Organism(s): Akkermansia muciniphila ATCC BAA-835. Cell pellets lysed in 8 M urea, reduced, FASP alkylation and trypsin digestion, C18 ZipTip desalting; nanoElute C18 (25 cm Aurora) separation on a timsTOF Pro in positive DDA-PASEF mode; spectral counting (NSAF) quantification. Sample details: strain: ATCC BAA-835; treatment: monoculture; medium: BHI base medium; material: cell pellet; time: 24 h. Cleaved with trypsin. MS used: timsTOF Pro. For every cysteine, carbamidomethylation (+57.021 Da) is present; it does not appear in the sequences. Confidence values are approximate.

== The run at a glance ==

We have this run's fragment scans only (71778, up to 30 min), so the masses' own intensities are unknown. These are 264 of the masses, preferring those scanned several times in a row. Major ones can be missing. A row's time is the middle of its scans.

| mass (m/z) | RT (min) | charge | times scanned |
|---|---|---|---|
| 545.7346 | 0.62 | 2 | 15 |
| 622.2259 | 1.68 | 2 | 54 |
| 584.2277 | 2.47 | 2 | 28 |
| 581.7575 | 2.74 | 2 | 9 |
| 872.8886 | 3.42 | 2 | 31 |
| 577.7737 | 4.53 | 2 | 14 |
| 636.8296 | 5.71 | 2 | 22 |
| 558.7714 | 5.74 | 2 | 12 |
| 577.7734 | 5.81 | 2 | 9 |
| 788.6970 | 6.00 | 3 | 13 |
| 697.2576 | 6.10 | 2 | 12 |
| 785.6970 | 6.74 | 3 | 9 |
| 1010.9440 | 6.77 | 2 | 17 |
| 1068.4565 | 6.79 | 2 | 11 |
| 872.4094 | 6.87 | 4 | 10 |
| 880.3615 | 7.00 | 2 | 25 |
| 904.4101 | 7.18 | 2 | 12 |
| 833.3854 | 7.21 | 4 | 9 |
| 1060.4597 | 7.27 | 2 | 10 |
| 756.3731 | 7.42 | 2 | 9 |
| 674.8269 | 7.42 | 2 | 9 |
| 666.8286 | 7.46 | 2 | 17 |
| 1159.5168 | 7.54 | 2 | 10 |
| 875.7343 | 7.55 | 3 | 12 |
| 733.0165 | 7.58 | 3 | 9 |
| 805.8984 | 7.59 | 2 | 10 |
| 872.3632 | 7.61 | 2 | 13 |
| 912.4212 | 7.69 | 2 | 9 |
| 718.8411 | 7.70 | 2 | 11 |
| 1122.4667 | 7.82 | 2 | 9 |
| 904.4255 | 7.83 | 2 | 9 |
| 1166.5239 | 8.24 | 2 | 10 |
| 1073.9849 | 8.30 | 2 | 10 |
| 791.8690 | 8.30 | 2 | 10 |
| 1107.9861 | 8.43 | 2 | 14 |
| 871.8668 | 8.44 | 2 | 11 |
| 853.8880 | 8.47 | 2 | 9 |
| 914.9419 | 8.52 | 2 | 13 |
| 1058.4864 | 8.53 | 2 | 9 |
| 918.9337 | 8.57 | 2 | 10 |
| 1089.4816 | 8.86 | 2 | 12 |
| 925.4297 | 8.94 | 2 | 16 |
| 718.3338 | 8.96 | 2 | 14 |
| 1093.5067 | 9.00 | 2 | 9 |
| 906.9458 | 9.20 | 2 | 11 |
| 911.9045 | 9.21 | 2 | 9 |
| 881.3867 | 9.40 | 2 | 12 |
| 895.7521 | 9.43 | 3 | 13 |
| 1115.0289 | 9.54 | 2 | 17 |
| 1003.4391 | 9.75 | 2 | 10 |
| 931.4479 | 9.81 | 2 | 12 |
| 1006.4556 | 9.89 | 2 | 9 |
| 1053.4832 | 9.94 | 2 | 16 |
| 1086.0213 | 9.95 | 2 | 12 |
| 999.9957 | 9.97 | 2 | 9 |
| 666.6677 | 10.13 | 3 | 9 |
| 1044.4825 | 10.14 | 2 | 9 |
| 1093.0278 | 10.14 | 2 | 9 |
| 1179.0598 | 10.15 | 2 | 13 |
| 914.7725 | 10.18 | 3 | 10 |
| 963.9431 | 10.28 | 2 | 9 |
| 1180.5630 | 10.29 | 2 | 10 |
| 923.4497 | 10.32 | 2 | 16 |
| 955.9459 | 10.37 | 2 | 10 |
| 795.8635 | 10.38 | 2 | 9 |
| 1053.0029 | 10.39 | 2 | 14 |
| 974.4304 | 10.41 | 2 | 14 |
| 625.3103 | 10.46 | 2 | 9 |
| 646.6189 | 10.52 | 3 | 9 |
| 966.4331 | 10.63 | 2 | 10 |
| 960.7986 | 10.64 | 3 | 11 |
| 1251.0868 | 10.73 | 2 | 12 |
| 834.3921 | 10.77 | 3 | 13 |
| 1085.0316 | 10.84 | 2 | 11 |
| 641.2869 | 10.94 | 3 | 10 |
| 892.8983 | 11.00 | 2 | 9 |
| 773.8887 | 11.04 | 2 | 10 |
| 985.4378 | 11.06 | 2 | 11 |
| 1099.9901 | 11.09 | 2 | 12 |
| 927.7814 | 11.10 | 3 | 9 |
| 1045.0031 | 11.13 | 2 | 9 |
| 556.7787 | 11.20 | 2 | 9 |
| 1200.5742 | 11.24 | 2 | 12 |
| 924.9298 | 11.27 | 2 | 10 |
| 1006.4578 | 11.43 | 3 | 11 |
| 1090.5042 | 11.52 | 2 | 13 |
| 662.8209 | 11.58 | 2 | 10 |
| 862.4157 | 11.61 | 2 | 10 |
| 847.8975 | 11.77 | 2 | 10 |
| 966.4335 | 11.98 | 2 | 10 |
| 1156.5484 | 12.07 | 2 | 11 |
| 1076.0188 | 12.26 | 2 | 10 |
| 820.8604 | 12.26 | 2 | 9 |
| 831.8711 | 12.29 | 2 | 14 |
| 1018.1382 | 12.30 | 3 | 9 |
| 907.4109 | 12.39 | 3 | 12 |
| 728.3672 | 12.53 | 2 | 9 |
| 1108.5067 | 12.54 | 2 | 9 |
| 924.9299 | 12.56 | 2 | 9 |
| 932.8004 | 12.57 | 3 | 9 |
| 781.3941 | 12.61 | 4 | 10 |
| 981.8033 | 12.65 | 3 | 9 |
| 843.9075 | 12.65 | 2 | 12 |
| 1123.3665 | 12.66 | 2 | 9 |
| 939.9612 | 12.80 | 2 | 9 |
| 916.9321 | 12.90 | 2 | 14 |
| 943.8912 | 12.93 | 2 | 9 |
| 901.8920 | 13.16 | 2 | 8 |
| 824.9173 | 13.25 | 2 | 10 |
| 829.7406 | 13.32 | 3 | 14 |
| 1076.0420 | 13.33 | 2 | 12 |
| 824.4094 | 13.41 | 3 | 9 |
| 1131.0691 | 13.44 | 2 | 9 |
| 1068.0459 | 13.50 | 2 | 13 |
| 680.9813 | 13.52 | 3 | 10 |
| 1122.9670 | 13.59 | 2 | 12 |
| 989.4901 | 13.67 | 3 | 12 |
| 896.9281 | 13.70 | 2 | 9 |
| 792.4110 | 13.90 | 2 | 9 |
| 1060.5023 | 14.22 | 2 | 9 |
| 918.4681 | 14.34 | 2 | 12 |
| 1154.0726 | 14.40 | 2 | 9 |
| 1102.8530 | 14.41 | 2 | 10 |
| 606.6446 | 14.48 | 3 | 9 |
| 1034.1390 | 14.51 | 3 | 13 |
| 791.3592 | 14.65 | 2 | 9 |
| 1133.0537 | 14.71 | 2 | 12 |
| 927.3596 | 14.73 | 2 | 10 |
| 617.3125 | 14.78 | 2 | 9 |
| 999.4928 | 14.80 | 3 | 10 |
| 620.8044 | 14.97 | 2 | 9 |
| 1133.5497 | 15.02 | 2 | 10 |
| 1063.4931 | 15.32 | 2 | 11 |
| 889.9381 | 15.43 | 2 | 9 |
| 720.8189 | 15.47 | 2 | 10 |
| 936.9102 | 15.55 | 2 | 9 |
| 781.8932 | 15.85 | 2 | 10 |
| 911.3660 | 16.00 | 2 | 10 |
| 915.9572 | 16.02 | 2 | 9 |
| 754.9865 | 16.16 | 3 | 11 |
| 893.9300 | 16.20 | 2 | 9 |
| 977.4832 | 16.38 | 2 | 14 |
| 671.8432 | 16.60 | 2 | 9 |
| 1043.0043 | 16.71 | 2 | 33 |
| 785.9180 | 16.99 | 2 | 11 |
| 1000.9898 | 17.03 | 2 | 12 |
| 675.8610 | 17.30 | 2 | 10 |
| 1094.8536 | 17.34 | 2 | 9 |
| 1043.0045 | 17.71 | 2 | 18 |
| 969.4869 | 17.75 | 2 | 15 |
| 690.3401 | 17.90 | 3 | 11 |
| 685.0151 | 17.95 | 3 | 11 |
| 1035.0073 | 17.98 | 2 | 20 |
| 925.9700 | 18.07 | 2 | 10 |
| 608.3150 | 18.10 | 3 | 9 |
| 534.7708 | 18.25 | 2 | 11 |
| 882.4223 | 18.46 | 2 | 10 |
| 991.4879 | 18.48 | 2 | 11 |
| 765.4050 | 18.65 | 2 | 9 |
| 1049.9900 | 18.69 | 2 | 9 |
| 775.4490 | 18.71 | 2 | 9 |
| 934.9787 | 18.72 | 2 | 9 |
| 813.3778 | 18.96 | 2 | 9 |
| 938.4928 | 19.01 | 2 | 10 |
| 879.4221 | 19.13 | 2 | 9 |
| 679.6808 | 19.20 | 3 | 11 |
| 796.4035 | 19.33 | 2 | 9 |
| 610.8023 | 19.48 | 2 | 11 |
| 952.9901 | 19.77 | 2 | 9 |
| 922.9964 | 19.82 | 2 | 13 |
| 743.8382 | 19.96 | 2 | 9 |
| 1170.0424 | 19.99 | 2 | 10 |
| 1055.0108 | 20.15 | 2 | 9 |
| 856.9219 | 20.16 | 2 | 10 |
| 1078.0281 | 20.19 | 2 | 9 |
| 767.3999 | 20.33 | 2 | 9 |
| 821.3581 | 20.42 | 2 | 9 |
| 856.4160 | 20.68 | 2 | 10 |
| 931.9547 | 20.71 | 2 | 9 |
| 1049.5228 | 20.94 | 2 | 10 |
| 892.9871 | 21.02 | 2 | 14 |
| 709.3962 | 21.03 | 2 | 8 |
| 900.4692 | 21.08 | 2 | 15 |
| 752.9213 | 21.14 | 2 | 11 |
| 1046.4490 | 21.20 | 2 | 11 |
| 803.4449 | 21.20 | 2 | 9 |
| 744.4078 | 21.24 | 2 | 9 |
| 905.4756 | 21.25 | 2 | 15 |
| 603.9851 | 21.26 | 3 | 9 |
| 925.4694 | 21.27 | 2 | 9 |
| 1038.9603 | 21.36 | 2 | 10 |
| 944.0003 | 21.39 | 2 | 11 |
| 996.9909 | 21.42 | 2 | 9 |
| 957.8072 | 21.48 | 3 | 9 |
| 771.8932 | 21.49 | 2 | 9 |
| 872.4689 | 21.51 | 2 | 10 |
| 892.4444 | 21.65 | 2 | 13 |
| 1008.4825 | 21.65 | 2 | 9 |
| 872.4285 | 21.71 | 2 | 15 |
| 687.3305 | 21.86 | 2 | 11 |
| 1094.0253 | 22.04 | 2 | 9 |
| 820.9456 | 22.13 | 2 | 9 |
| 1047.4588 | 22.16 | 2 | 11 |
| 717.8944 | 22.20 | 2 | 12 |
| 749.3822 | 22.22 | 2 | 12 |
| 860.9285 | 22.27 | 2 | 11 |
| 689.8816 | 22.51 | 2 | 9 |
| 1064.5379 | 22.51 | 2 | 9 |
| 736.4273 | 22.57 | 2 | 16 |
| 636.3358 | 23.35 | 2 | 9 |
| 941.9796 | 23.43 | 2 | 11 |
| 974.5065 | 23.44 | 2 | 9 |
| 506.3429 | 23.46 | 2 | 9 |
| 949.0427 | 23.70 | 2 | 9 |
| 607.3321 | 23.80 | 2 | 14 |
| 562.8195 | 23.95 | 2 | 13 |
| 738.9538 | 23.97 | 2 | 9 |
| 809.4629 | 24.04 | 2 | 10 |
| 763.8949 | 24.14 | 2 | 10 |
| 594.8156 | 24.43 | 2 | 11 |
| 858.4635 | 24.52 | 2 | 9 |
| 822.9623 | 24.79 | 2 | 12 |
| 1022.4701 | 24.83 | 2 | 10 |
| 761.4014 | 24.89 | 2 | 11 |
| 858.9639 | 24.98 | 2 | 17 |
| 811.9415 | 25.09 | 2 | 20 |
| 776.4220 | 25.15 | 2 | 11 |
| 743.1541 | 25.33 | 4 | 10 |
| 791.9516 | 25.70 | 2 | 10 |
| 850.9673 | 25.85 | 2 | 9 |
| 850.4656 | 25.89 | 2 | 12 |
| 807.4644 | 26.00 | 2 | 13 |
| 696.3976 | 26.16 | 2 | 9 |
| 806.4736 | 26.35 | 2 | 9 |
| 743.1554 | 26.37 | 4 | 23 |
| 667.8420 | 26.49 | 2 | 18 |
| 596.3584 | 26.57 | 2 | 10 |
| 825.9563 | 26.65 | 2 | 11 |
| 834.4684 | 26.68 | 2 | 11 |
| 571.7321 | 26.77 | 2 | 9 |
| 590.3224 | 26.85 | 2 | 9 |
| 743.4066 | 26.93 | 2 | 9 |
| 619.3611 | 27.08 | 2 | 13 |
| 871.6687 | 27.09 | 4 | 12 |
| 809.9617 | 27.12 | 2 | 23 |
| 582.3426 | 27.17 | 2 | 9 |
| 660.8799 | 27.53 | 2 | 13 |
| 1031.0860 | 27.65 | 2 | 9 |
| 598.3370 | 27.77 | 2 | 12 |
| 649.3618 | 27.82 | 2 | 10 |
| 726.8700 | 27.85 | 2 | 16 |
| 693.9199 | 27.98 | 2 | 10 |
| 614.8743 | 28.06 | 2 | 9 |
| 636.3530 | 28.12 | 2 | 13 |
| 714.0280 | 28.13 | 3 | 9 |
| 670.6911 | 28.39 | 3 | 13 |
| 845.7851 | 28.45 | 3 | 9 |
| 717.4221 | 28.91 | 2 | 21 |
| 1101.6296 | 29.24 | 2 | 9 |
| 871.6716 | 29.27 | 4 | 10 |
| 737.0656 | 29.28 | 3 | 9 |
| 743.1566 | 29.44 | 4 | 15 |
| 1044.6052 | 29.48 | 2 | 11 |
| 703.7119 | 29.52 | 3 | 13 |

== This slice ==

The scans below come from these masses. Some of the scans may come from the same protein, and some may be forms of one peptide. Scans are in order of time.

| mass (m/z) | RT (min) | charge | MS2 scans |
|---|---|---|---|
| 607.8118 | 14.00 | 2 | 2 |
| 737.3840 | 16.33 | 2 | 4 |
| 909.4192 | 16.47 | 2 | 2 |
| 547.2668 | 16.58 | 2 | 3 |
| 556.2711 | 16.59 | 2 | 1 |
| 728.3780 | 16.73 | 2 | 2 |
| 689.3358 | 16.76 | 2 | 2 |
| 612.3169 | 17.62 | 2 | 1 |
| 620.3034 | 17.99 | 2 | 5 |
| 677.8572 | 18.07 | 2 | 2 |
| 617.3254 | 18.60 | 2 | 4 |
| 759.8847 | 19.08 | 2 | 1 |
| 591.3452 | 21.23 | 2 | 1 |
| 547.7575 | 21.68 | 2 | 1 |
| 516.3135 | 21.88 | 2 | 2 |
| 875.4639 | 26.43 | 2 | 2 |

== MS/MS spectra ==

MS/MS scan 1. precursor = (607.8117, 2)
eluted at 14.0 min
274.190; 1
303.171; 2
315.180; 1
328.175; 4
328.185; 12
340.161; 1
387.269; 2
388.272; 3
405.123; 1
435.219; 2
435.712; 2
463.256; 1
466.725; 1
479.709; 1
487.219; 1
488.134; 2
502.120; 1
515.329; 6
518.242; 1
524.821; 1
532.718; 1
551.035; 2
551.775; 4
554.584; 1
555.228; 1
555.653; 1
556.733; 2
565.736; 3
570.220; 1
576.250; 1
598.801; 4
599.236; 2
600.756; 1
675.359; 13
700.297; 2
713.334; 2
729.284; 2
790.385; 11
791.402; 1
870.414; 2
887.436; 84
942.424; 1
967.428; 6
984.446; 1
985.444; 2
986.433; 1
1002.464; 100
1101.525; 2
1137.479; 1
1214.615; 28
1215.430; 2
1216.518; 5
Proposed sequence: LVDPDCQLVR
P(correct): 0.99
Protein: ATP-dependent 6-phosphofructokinase (pfkA, B2UL30)
Assignments: 274.190 = y(2), 328.185 = b(3), 387.269 = y(3), 435.219 = y(7)-H2O++, 435.712 = y(7)-NH3++, 515.329 = y(4), 598.801 = precursor-H2O++, 675.359 = y(5), 700.297 = b(6), 790.385 = y(6), 870.414 = y(7)-NH3, 887.436 = y(7), 984.446 = y(8)-H2O, 985.444 = y(8)-NH3, 1002.464 = y(8), 1101.525 = y(9), 1214.615 = precursor

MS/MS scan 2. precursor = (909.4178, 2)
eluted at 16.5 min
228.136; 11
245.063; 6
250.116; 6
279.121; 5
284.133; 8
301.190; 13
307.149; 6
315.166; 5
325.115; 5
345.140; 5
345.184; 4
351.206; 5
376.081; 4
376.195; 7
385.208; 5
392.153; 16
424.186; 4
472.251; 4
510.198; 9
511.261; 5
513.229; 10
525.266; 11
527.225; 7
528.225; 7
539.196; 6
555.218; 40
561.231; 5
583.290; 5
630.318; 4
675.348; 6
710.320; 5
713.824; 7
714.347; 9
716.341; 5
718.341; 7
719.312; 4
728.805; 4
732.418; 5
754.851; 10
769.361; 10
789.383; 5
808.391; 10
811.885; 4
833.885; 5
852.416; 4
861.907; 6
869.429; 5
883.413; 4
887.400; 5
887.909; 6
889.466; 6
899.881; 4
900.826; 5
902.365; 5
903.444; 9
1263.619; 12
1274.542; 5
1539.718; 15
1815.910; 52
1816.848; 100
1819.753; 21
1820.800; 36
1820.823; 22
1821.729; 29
Proposed sequence: unidentified

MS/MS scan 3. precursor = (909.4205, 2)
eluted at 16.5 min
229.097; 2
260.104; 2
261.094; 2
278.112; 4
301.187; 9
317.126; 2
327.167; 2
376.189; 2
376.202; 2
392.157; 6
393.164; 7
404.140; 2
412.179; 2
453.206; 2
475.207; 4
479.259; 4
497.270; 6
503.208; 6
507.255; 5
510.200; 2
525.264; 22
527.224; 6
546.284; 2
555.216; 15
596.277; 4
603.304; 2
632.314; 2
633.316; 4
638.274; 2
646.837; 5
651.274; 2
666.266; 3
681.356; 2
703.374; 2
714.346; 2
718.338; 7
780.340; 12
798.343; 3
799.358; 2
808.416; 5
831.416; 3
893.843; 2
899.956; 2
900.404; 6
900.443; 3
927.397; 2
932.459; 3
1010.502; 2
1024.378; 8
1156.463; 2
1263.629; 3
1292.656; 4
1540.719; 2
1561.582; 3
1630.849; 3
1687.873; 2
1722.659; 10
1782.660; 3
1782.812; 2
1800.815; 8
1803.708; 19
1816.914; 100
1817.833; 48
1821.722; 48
Proposed sequence: YNNYPSFTIN[Deamidated]GSSAPGK
P(correct): 0.90
Protein: Transporter, hydrophobe/amphiphile efflux-1 (HAE1) family (Amuc_0890, B2UQI8)
Assignments: 260.104 = b(2)-H2O, 278.112 = b(2), 301.187 = y(3), 392.157 = b(3), 527.224 = a(4), 546.284 = y(6), 555.216 = b(4), 603.304 = y(7), 632.314 = y(13)++, 718.338 = y(8), 831.416 = y(9), 900.404 = precursor-H2O++, 932.459 = y(10), 1263.629 = y(13), 1540.719 = y(15), 1817.833 = precursor

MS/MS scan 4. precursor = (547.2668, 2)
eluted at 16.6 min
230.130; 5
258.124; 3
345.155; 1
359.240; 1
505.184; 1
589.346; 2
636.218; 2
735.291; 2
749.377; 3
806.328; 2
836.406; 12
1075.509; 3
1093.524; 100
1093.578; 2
Proposed sequence: no confident match

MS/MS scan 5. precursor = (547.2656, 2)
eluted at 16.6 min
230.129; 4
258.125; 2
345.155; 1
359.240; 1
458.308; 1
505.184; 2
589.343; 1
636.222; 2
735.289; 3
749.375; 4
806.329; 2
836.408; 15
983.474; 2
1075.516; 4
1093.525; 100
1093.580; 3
Proposed sequence: none found

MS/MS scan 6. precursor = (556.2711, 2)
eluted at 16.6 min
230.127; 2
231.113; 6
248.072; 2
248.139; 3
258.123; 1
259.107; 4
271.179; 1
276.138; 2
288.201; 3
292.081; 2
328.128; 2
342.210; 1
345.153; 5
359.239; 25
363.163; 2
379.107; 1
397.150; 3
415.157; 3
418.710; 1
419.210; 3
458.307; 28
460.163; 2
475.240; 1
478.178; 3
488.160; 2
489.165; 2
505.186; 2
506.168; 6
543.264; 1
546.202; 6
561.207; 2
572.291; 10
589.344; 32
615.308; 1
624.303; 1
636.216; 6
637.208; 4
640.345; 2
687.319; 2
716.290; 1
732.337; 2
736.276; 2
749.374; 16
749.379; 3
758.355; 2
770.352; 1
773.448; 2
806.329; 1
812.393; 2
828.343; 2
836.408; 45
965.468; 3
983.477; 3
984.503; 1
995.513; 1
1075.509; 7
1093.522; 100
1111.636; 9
Proposed sequence: QFSCMVALR
P(correct): 0.99
Protein: ATP-dependent 6-phosphofructokinase (pfkA, B2UL30)
Assignments: 248.139 = a(2), 258.123 = b(2)-H2O, 259.107 = b(2)-NH3, 271.179 = y(2)-NH3, 276.138 = b(2), 288.201 = y(2), 342.210 = y(3)-NH3, 345.153 = b(3)-H2O, 359.239 = y(3), 363.163 = b(3), 379.107 = SCM internal, 418.710 = y(7)++, 458.307 = y(4), 478.178 = SCMV internal, 505.186 = b(4)-H2O, 506.168 = b(4)-NH3, 589.344 = y(5), 636.216 = b(5)-H2O, 637.208 = b(5)-NH3, 736.276 = b(6)-NH3, 749.379 = y(6), 806.329 = b(7)-H2O, 836.408 = y(7), 965.468 = y(8)-H2O, 983.477 = y(8)

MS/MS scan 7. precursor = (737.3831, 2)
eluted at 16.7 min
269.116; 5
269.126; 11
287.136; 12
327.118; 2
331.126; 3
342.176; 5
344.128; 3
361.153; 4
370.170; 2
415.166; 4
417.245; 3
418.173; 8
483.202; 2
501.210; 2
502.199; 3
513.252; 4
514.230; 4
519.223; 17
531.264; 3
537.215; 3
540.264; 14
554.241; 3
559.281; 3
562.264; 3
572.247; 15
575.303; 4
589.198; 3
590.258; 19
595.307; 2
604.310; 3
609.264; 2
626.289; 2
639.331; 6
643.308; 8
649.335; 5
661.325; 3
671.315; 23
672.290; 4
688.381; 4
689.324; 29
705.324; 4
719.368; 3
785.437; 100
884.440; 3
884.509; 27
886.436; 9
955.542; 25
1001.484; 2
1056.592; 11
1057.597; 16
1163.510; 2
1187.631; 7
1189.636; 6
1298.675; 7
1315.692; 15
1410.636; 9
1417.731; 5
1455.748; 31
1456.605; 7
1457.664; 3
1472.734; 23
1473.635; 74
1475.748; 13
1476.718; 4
Proposed sequence: GTQMTAVPIEEAVK
P(correct): 0.99
Protein: ATP-dependent 6-phosphofructokinase (pfkA, B2UL30)
Assignments: 269.126 = b(3)-H2O, 287.136 = b(3), 361.153 = TQM internal, 418.173 = b(4), 501.210 = b(5)-H2O, 502.199 = b(5)-NH3, 519.223 = b(5), 540.264 = PIEEA internal, 562.264 = a(6), 572.247 = b(6)-H2O, 575.303 = y(5), 590.258 = b(6), 639.331 = PIEEAV internal, 649.335 = y(12)-H2O++, 671.315 = b(7)-H2O, 688.381 = y(6), 689.324 = b(7), 785.437 = y(7), 884.509 = y(8), 955.542 = y(9), 1056.592 = y(10), 1187.631 = y(11), 1298.675 = y(12)-NH3, 1315.692 = y(12)

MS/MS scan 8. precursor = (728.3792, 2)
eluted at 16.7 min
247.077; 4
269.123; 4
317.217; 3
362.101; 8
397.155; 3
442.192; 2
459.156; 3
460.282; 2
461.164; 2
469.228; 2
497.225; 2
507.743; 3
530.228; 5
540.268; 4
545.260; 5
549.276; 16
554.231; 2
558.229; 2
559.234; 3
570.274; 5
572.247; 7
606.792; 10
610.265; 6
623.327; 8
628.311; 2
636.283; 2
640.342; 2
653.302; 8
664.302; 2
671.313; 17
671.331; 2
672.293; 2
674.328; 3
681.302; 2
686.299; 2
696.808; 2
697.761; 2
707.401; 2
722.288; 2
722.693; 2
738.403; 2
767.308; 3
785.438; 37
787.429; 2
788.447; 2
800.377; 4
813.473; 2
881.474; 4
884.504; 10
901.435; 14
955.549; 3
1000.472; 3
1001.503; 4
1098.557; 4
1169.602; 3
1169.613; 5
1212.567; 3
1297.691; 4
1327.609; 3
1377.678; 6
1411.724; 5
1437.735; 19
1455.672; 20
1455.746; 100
Proposed sequence: GTQMT[Dehydrated]AVPIEEAVK
P(correct): 0.35
Protein: ATP-dependent 6-phosphofructokinase (pfkA, B2UL30), if the peptide is right
Assignments: 269.123 = b(3)-H2O, 317.217 = y(3), 469.228 = PIEE internal, 540.268 = PIEEA internal, 554.231 = b(6)-H2O, 572.247 = b(6), 640.342 = y(12)-H2O++, 653.302 = b(7)-H2O, 671.313 = b(7), 785.438 = y(7), 884.504 = y(8), 955.549 = y(9), 1169.613 = y(11), 1297.691 = y(12), 1455.746 = precursor

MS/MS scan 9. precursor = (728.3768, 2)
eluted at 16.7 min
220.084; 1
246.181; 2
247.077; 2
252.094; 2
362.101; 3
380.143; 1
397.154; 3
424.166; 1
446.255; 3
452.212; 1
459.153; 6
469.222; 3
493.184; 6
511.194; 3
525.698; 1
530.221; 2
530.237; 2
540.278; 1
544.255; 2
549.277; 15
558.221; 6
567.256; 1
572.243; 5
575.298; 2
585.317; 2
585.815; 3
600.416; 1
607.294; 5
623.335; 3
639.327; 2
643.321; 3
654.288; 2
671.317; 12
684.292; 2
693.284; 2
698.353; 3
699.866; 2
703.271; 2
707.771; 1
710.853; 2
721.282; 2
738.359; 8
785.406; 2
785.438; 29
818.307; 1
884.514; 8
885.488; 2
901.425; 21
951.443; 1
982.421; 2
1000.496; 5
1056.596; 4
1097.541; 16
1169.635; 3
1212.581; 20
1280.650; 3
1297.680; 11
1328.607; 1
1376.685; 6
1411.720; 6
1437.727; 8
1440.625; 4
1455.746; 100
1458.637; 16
Proposed sequence: GTQMT[Dehydrated]AVPIEEAVK
P(correct): 0.35
Other candidates: GT[Dehydrated]QMTAVPIEEAVK - 0.05
Protein: ATP-dependent 6-phosphofructokinase (pfkA, B2UL30), if the peptide is right
Assignments, assuming the first: 246.181 = y(2), 446.255 = y(4), 544.255 = a(6), 572.243 = b(6), 575.298 = y(5), 585.317 = y(11)++, 585.815 = y(11)++ iso1, 643.321 = a(7), 654.288 = b(7)-NH3, 671.317 = b(7), 699.866 = y(13)++, 785.438 = y(7), 884.514 = y(8), 1169.635 = y(11), 1280.650 = y(12)-NH3, 1297.680 = y(12), 1455.746 = precursor

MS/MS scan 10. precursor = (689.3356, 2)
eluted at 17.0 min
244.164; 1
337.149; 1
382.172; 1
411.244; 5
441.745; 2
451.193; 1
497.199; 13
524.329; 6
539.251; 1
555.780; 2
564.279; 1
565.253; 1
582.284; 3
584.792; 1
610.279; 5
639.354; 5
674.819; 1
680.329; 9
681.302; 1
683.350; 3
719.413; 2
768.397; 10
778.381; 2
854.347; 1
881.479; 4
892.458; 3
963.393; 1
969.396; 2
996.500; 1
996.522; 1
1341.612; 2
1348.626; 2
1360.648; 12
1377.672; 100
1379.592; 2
Proposed sequence: LN[Ammonia-loss]GNDIEDLHVR
P(correct): 0.35
Protein: Transporter, hydrophobe/amphiphile efflux-1 (HAE1) family (Amuc_0890, B2UQI8), if the peptide is right
Assignments: 382.172 = b(4), 411.244 = y(3), 497.199 = b(5), 524.329 = y(4), 555.780 = y(9)++, 582.284 = a(6), 610.279 = b(6), 639.354 = y(5), 680.329 = precursor-H2O++, 768.397 = y(6), 854.347 = b(8), 881.479 = y(7), 996.500 = y(8), 1377.672 = precursor

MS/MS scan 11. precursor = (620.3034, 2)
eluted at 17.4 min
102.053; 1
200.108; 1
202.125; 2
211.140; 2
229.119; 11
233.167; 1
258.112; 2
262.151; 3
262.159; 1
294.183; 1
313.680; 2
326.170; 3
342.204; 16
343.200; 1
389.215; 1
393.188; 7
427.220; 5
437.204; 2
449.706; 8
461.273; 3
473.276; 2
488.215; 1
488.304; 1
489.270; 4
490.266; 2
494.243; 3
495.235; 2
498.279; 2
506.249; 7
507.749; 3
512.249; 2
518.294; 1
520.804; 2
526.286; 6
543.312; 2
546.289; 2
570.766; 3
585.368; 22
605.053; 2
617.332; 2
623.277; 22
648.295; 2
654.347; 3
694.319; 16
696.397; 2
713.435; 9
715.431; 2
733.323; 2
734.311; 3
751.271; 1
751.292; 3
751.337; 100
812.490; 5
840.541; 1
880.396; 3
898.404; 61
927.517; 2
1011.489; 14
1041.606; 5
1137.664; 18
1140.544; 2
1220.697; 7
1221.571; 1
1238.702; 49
Proposed sequence: VELFGAETSMR
P(correct): 0.99
Protein: Transporter, hydrophobe/amphiphile efflux-1 (HAE1) family (Amuc_0890, B2UQI8)
Assignments: 102.053 = Imm-E, 229.119 = b(2), 342.204 = b(3), 389.215 = LFGA internal, 393.188 = y(3), 449.706 = y(8)++, 461.273 = a(4), 489.270 = b(4), 494.243 = y(4), 506.249 = y(9)++, 518.294 = a(5), 546.289 = b(5), 570.766 = y(10)++, 617.332 = b(6), 623.277 = y(5), 694.319 = y(6), 733.323 = y(7)-H2O, 734.311 = y(7)-NH3, 751.337 = y(7), 880.396 = y(8)-H2O, 898.404 = y(8), 1011.489 = y(9), 1140.544 = y(10)
Probable co-eluting peptide: TPLDVQPIISR (2+, m/z 619.86): 262.151 = y(2), 427.220 = b(4), 526.286 = b(5), 585.368 = y(5), 654.347 = b(6), 927.517 = y(8), 1137.664 = y(10)

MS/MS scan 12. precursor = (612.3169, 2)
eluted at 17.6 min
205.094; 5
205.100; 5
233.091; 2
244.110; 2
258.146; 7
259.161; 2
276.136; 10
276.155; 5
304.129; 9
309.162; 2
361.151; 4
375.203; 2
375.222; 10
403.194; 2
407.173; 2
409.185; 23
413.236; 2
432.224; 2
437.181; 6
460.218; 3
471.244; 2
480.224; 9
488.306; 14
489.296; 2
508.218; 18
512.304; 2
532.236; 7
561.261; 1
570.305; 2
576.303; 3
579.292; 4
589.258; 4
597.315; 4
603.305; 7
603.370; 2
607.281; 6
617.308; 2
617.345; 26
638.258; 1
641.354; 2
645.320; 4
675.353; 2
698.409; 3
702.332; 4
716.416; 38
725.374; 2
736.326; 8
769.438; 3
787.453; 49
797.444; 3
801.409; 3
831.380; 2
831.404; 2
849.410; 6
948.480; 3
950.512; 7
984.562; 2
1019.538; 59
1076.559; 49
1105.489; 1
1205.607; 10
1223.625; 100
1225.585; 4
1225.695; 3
Proposed sequence: FGS[Dehydrated]YAVELVEK
P(correct): 0.90
Protein: ATP-dependent 6-phosphofructokinase (pfkA, B2UL30)
Assignments: 205.094 = S[Dehydrated]Y-CO internal, 233.091 = S[Dehydrated]Y internal, 258.146 = y(2)-H2O, 276.155 = y(2), 304.129 = S[Dehydrated]YA internal, 361.151 = GS[Dehydrated]YA internal, 375.222 = y(3), 403.194 = S[Dehydrated]YAV internal, 409.185 = a(4), 413.236 = AVEL internal, 437.181 = b(4), 471.244 = ELVE internal, 480.224 = a(5), 488.306 = y(4), 508.218 = b(5), 579.292 = a(6), 603.305 = precursor-H2O++, 607.281 = b(6), 617.345 = y(5), 698.409 = y(6)-H2O, 716.416 = y(6), 736.326 = b(7), 769.438 = y(7)-H2O, 787.453 = y(7), 831.404 = b(8)-H2O, 849.410 = b(8), 948.480 = b(9), 950.512 = y(8), 1019.538 = y(9), 1076.559 = y(10), 1223.625 = precursor

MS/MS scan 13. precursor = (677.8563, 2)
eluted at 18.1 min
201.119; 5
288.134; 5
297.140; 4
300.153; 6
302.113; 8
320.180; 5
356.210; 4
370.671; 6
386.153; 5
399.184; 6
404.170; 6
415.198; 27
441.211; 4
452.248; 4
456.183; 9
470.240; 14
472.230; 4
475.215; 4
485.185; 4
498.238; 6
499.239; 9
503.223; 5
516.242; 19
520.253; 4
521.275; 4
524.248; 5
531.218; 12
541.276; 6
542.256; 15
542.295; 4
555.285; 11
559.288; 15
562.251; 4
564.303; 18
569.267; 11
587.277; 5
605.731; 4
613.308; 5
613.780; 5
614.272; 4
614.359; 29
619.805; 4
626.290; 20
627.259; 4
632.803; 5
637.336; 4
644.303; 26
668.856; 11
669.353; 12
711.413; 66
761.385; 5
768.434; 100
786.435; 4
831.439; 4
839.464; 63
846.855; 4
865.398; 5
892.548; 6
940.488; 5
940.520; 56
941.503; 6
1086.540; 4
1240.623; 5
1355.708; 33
Proposed sequence: LDWTAGPPQLTR
P(correct): 0.90
Protein: Transporter, hydrophobe/amphiphile efflux-1 (HAE1) family (Amuc_0890, B2UQI8)
Assignments: 288.134 = WT internal, 302.113 = DW internal, 356.210 = y(6)++, 415.198 = b(3), 498.238 = b(4)-H2O, 516.242 = b(4), 555.285 = y(10)-NH3++, 559.288 = a(5), 569.267 = b(5)-H2O, 587.277 = b(5), 614.359 = y(5), 626.290 = b(6)-H2O, 644.303 = b(6), 668.856 = precursor-H2O++, 669.353 = precursor-H2O++ iso1, 711.413 = y(6), 768.434 = y(7), 839.464 = y(8), 940.520 = y(9)

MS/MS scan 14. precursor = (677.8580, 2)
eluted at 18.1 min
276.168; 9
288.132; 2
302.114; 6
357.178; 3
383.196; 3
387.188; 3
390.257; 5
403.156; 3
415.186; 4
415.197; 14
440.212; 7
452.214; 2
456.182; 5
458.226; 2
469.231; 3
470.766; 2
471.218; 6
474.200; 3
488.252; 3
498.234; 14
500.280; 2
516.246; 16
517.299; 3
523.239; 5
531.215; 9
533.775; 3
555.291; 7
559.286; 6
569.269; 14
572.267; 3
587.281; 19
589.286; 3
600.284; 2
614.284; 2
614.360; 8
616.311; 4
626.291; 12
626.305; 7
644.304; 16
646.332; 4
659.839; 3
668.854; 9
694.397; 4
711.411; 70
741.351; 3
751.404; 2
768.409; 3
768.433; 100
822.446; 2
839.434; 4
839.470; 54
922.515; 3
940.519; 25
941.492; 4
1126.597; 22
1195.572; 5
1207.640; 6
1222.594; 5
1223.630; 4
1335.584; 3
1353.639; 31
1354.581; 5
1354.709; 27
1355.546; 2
The same precursor as scan 13 and at about the same time. The peaks in common include that scan's b(4), b(5), b(6), y(5), y(6), y(7), y(8) and y(9).
Proposed sequence: LDWTAGPPQLTR
P(correct): 0.99
Protein: Transporter, hydrophobe/amphiphile efflux-1 (HAE1) family (Amuc_0890, B2UQI8)
Assignments: 276.168 = y(2), 288.132 = WT internal, 302.114 = DW internal, 415.197 = b(3), 470.766 = y(9)++, 474.200 = DWTA internal, 488.252 = a(4), 498.234 = b(4)-H2O, 500.280 = y(4)-NH3, 516.246 = b(4), 555.291 = y(10)-NH3++, 559.286 = a(5), 569.269 = b(5)-H2O, 587.281 = b(5), 614.360 = y(5), 616.311 = a(6), 626.291 = b(6)-H2O, 644.304 = b(6), 668.854 = precursor-H2O++, 711.411 = y(6), 741.351 = b(7), 751.404 = y(7)-NH3, 768.433 = y(7), 822.446 = y(8)-NH3, 839.470 = y(8), 922.515 = y(9)-H2O, 940.519 = y(9), 1126.597 = y(10), 1354.709 = precursor

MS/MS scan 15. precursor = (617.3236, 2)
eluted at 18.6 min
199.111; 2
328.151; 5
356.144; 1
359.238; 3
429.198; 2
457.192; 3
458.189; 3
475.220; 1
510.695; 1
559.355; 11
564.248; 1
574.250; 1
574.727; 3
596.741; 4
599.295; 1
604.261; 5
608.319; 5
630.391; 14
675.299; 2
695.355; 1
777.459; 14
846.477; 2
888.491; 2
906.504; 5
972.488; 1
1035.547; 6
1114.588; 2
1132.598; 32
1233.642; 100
Proposed sequence: TPEEFASIALR
P(correct): 0.99
Protein: Transporter, hydrophobe/amphiphile efflux-1 (HAE1) family (Amuc_0890, B2UQI8)
Assignments: 199.111 = b(2), 328.151 = b(3), 356.144 = PEE internal, 359.238 = y(3), 429.198 = a(4), 457.192 = b(4), 559.355 = y(5), 574.250 = PEEFA internal, 604.261 = b(5), 608.319 = precursor-H2O++, 630.391 = y(6), 675.299 = b(6), 777.459 = y(7), 888.491 = y(8)-H2O, 906.504 = y(8), 1035.547 = y(9), 1114.588 = y(10)-H2O, 1132.598 = y(10), 1233.642 = precursor

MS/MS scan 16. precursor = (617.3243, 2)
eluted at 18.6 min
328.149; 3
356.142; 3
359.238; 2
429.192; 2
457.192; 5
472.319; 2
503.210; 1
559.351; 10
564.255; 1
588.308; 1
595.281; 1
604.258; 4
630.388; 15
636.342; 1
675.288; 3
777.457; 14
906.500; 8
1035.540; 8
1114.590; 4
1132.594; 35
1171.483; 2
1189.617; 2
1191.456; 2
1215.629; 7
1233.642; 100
The same precursor as scan 15 and at about the same time. Recurring here: scan 15's b(6), y(3), y(5), y(6), y(7), y(8), y(9) and y(10).
Proposed sequence: TPEEFASIALR
P(correct): 0.99
Protein: Transporter, hydrophobe/amphiphile efflux-1 (HAE1) family (Amuc_0890, B2UQI8)
Assignments: 328.149 = b(3), 356.142 = PEE internal, 359.238 = y(3), 429.192 = a(4), 457.192 = b(4), 472.319 = y(4), 503.210 = PEEF internal, 559.351 = y(5), 604.258 = b(5), 630.388 = y(6), 675.288 = b(6), 777.457 = y(7), 906.500 = y(8), 1035.540 = y(9), 1114.590 = y(10)-H2O, 1132.594 = y(10), 1233.642 = precursor

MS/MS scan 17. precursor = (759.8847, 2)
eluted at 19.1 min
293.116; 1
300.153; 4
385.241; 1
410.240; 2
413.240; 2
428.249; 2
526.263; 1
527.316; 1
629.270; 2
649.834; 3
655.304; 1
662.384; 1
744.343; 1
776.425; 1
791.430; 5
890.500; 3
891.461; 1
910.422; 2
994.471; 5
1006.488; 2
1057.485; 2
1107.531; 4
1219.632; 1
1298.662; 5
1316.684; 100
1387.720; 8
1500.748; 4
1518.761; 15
Proposed sequence: MAPGSNAVETMGLLK
P(correct): 0.90
Protein: Transporter, hydrophobe/amphiphile efflux-1 (HAE1) family (Amuc_0890, B2UQI8)
Assignments: 526.263 = PGSNAV internal, 629.270 = b(7), 662.384 = y(6), 791.430 = y(7), 890.500 = y(8), 1219.632 = y(12), 1298.662 = y(13)-H2O, 1316.684 = y(13), 1387.720 = y(14), 1518.761 = precursor
Probable co-eluting peptide: IADITDDTLNGMIK (2+, m/z 760.39): 300.153 = b(3), 413.240 = b(4), 744.343 = b(7), 891.461 = y(8), 1006.488 = y(9), 1107.531 = y(10)

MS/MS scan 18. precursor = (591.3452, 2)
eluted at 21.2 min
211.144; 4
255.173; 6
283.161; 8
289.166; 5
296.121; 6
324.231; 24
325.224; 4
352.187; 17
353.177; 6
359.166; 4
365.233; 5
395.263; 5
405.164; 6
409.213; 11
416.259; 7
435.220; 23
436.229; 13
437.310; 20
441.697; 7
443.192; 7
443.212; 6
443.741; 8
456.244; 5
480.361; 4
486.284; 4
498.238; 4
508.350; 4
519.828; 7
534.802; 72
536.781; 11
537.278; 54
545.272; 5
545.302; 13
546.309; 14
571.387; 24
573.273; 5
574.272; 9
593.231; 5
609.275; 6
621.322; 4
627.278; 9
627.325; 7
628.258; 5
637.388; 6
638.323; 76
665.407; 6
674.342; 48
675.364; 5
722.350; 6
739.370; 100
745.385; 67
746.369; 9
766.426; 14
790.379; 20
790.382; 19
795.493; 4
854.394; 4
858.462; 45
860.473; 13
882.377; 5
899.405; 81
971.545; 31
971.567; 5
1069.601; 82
Proposed sequence: LPLLAEELAGR
P(correct): 0.99
Protein: DNA polymerase IV (dinB, B2UKN1)
Assignments: 211.144 = b(2), 324.231 = b(3), 395.263 = PLLA internal, 416.259 = y(4), 437.310 = b(4), 443.212 = LAEE internal, 486.284 = y(9)++, 508.350 = b(5), 534.802 = y(10)++, 545.302 = y(5), 637.388 = b(6), 674.342 = y(6), 745.385 = y(7), 766.426 = b(7), 858.462 = y(8), 971.545 = y(9)

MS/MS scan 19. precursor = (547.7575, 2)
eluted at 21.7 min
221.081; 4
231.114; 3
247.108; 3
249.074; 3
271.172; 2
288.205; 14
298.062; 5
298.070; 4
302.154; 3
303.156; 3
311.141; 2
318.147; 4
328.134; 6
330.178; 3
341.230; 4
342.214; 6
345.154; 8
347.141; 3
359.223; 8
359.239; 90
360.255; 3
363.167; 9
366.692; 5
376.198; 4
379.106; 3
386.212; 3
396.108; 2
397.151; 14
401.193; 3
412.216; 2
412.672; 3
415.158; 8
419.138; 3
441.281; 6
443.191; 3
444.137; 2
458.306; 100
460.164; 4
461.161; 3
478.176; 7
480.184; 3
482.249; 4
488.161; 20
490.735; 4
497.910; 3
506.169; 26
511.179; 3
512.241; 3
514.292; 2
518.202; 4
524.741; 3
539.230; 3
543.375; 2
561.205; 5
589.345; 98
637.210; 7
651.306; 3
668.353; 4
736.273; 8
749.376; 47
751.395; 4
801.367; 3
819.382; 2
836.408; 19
Compared with scan 6, this peptide measures about 17.03 Da lighter. Recurring here: scan 6's y(2), y(3), y(4), y(5), y(6) and y(7).
Proposed sequence: [Gln->pyro-Glu]-QFSCMVALR
P(correct): 0.99
Protein: ATP-dependent 6-phosphofructokinase (pfkA, B2UL30)
Assignments: 231.114 = a(2), 271.172 = y(2)-NH3, 288.205 = y(2), 302.154 = MVA internal, 318.147 = a(3), 341.230 = y(3)-H2O, 342.214 = y(3)-NH3, 359.239 = y(3), 379.106 = SCM internal, 441.281 = y(4)-NH3, 458.306 = y(4), 478.176 = a(4), 488.161 = b(4)-H2O, 506.169 = b(4), 589.345 = y(5), 637.210 = b(5), 736.273 = b(6), 749.376 = y(6), 819.382 = y(7)-NH3, 836.408 = y(7)

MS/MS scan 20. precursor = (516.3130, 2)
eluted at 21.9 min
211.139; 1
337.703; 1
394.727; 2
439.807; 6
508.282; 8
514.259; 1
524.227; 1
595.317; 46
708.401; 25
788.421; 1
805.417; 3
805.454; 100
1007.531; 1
Proposed sequence: LLPLSSFVR
P(correct): 0.99
Protein: Transporter, hydrophobe/amphiphile efflux-1 (HAE1) family (Amuc_0890, B2UQI8)
Assignments: 508.282 = y(4), 595.317 = y(5), 708.401 = y(6), 788.421 = y(7)-NH3, 805.454 = y(7)

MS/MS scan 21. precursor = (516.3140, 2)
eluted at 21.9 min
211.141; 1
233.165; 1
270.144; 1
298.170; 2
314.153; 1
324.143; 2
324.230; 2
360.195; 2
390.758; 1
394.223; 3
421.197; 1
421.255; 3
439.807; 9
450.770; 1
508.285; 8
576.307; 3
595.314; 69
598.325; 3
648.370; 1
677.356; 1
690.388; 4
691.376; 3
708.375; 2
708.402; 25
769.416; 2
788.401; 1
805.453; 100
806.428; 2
The same precursor as scan 20 and at about the same time. The peaks in common include that scan's y(4), y(5), y(6) and y(7).
Proposed sequence: LLPLSSFVR
P(correct): 0.99
Protein: Transporter, hydrophobe/amphiphile efflux-1 (HAE1) family (Amuc_0890, B2UQI8)
Assignments: 211.141 = LP internal, 324.230 = b(3), 394.223 = y(7)-H2O++, 421.255 = y(3), 450.770 = y(8)-H2O++, 508.285 = y(4), 595.314 = y(5), 690.388 = y(6)-H2O, 691.376 = y(6)-NH3, 708.402 = y(6), 805.453 = y(7)

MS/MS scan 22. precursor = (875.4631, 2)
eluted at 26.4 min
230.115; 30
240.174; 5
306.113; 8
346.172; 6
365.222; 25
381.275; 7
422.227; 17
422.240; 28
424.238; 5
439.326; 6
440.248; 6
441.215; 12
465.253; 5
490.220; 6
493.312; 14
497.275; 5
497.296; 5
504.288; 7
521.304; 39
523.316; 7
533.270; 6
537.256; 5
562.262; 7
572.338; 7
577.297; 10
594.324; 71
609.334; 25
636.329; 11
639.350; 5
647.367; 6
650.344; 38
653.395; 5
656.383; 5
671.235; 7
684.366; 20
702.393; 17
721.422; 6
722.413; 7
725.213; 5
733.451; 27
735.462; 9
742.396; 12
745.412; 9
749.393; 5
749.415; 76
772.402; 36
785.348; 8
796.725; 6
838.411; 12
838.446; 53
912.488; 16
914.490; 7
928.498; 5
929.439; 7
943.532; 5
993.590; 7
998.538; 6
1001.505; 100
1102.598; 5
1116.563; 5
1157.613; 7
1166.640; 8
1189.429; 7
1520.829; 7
Proposed sequence: ELHLTASAGVSYNKFL
P(correct): 0.35
Other candidates: MASQRTPLYHYRVK - 0.15
Protein: DNA polymerase IV (dinB, B2UKN1), if the peptide is right
Assignments, assuming the first: 504.288 = y(4)-NH3, 521.304 = y(4), 594.324 = b(5), 684.366 = y(5), 998.538 = y(9)

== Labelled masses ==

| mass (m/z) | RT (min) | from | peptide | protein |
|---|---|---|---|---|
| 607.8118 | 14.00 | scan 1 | LVDPDCQLVR | pfkA |
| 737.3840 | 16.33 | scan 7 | GTQMTAVPIEEAVK | pfkA |
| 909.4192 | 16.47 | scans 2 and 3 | YNNYPSFTIN[Deamidated]GSSAPGK | Transporter, hydrophobe/amphiphile efflux-1 (HAE1) family (B2UQI8) |
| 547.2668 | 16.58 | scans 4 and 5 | not assigned | - |
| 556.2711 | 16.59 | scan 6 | QFSCMVALR | pfkA |
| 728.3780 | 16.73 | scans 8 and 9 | GTQMT[Dehydrated]AVPIEEAVK (only a guess) | pfkA, if the peptide is right |
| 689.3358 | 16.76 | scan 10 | LN[Ammonia-loss]GNDIEDLHVR (only a guess) | Transporter, hydrophobe/amphiphile efflux-1 (HAE1) family (B2UQI8), if the peptide is right |
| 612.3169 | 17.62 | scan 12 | FGS[Dehydrated]YAVELVEK | pfkA |
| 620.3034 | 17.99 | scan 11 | VELFGAETSMR | Transporter, hydrophobe/amphiphile efflux-1 (HAE1) family (B2UQI8) |
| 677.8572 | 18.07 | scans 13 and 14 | LDWTAGPPQLTR | Transporter, hydrophobe/amphiphile efflux-1 (HAE1) family (B2UQI8) |
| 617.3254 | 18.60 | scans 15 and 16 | TPEEFASIALR | Transporter, hydrophobe/amphiphile efflux-1 (HAE1) family (B2UQI8) |
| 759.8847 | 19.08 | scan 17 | MAPGSNAVETMGLLK | Transporter, hydrophobe/amphiphile efflux-1 (HAE1) family (B2UQI8) |
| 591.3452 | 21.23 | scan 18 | LPLLAEELAGR | dinB |
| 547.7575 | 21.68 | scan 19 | [Gln->pyro-Glu]-QFSCMVALR | pfkA |
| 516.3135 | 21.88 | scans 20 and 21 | LLPLSSFVR | Transporter, hydrophobe/amphiphile efflux-1 (HAE1) family (B2UQI8) |
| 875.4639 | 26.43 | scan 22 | ELHLTASAGVSYNKFL (only a guess) | dinB, if the peptide is right |

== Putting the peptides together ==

- Scans 1, 6, 7, 12 and 19: 4 peptides of ATP-dependent 6-phosphofructokinase (pfkA, B2UL30). These scans cover residues 301-311, 313-335 and 339-348 of its 359 residues. Scans 8 and 9 may belong here too.
- Scans 3, 11, 13, 14, 15, 16, 17, 20 and 21: 6 peptides of Transporter, hydrophobe/amphiphile efflux-1 (HAE1) family (Amuc_0890, B2UQI8). These scans cover residues 174-184, 241-251, 292-306 and 792-829 of its 1034 residues. Scan 10 may belong here too.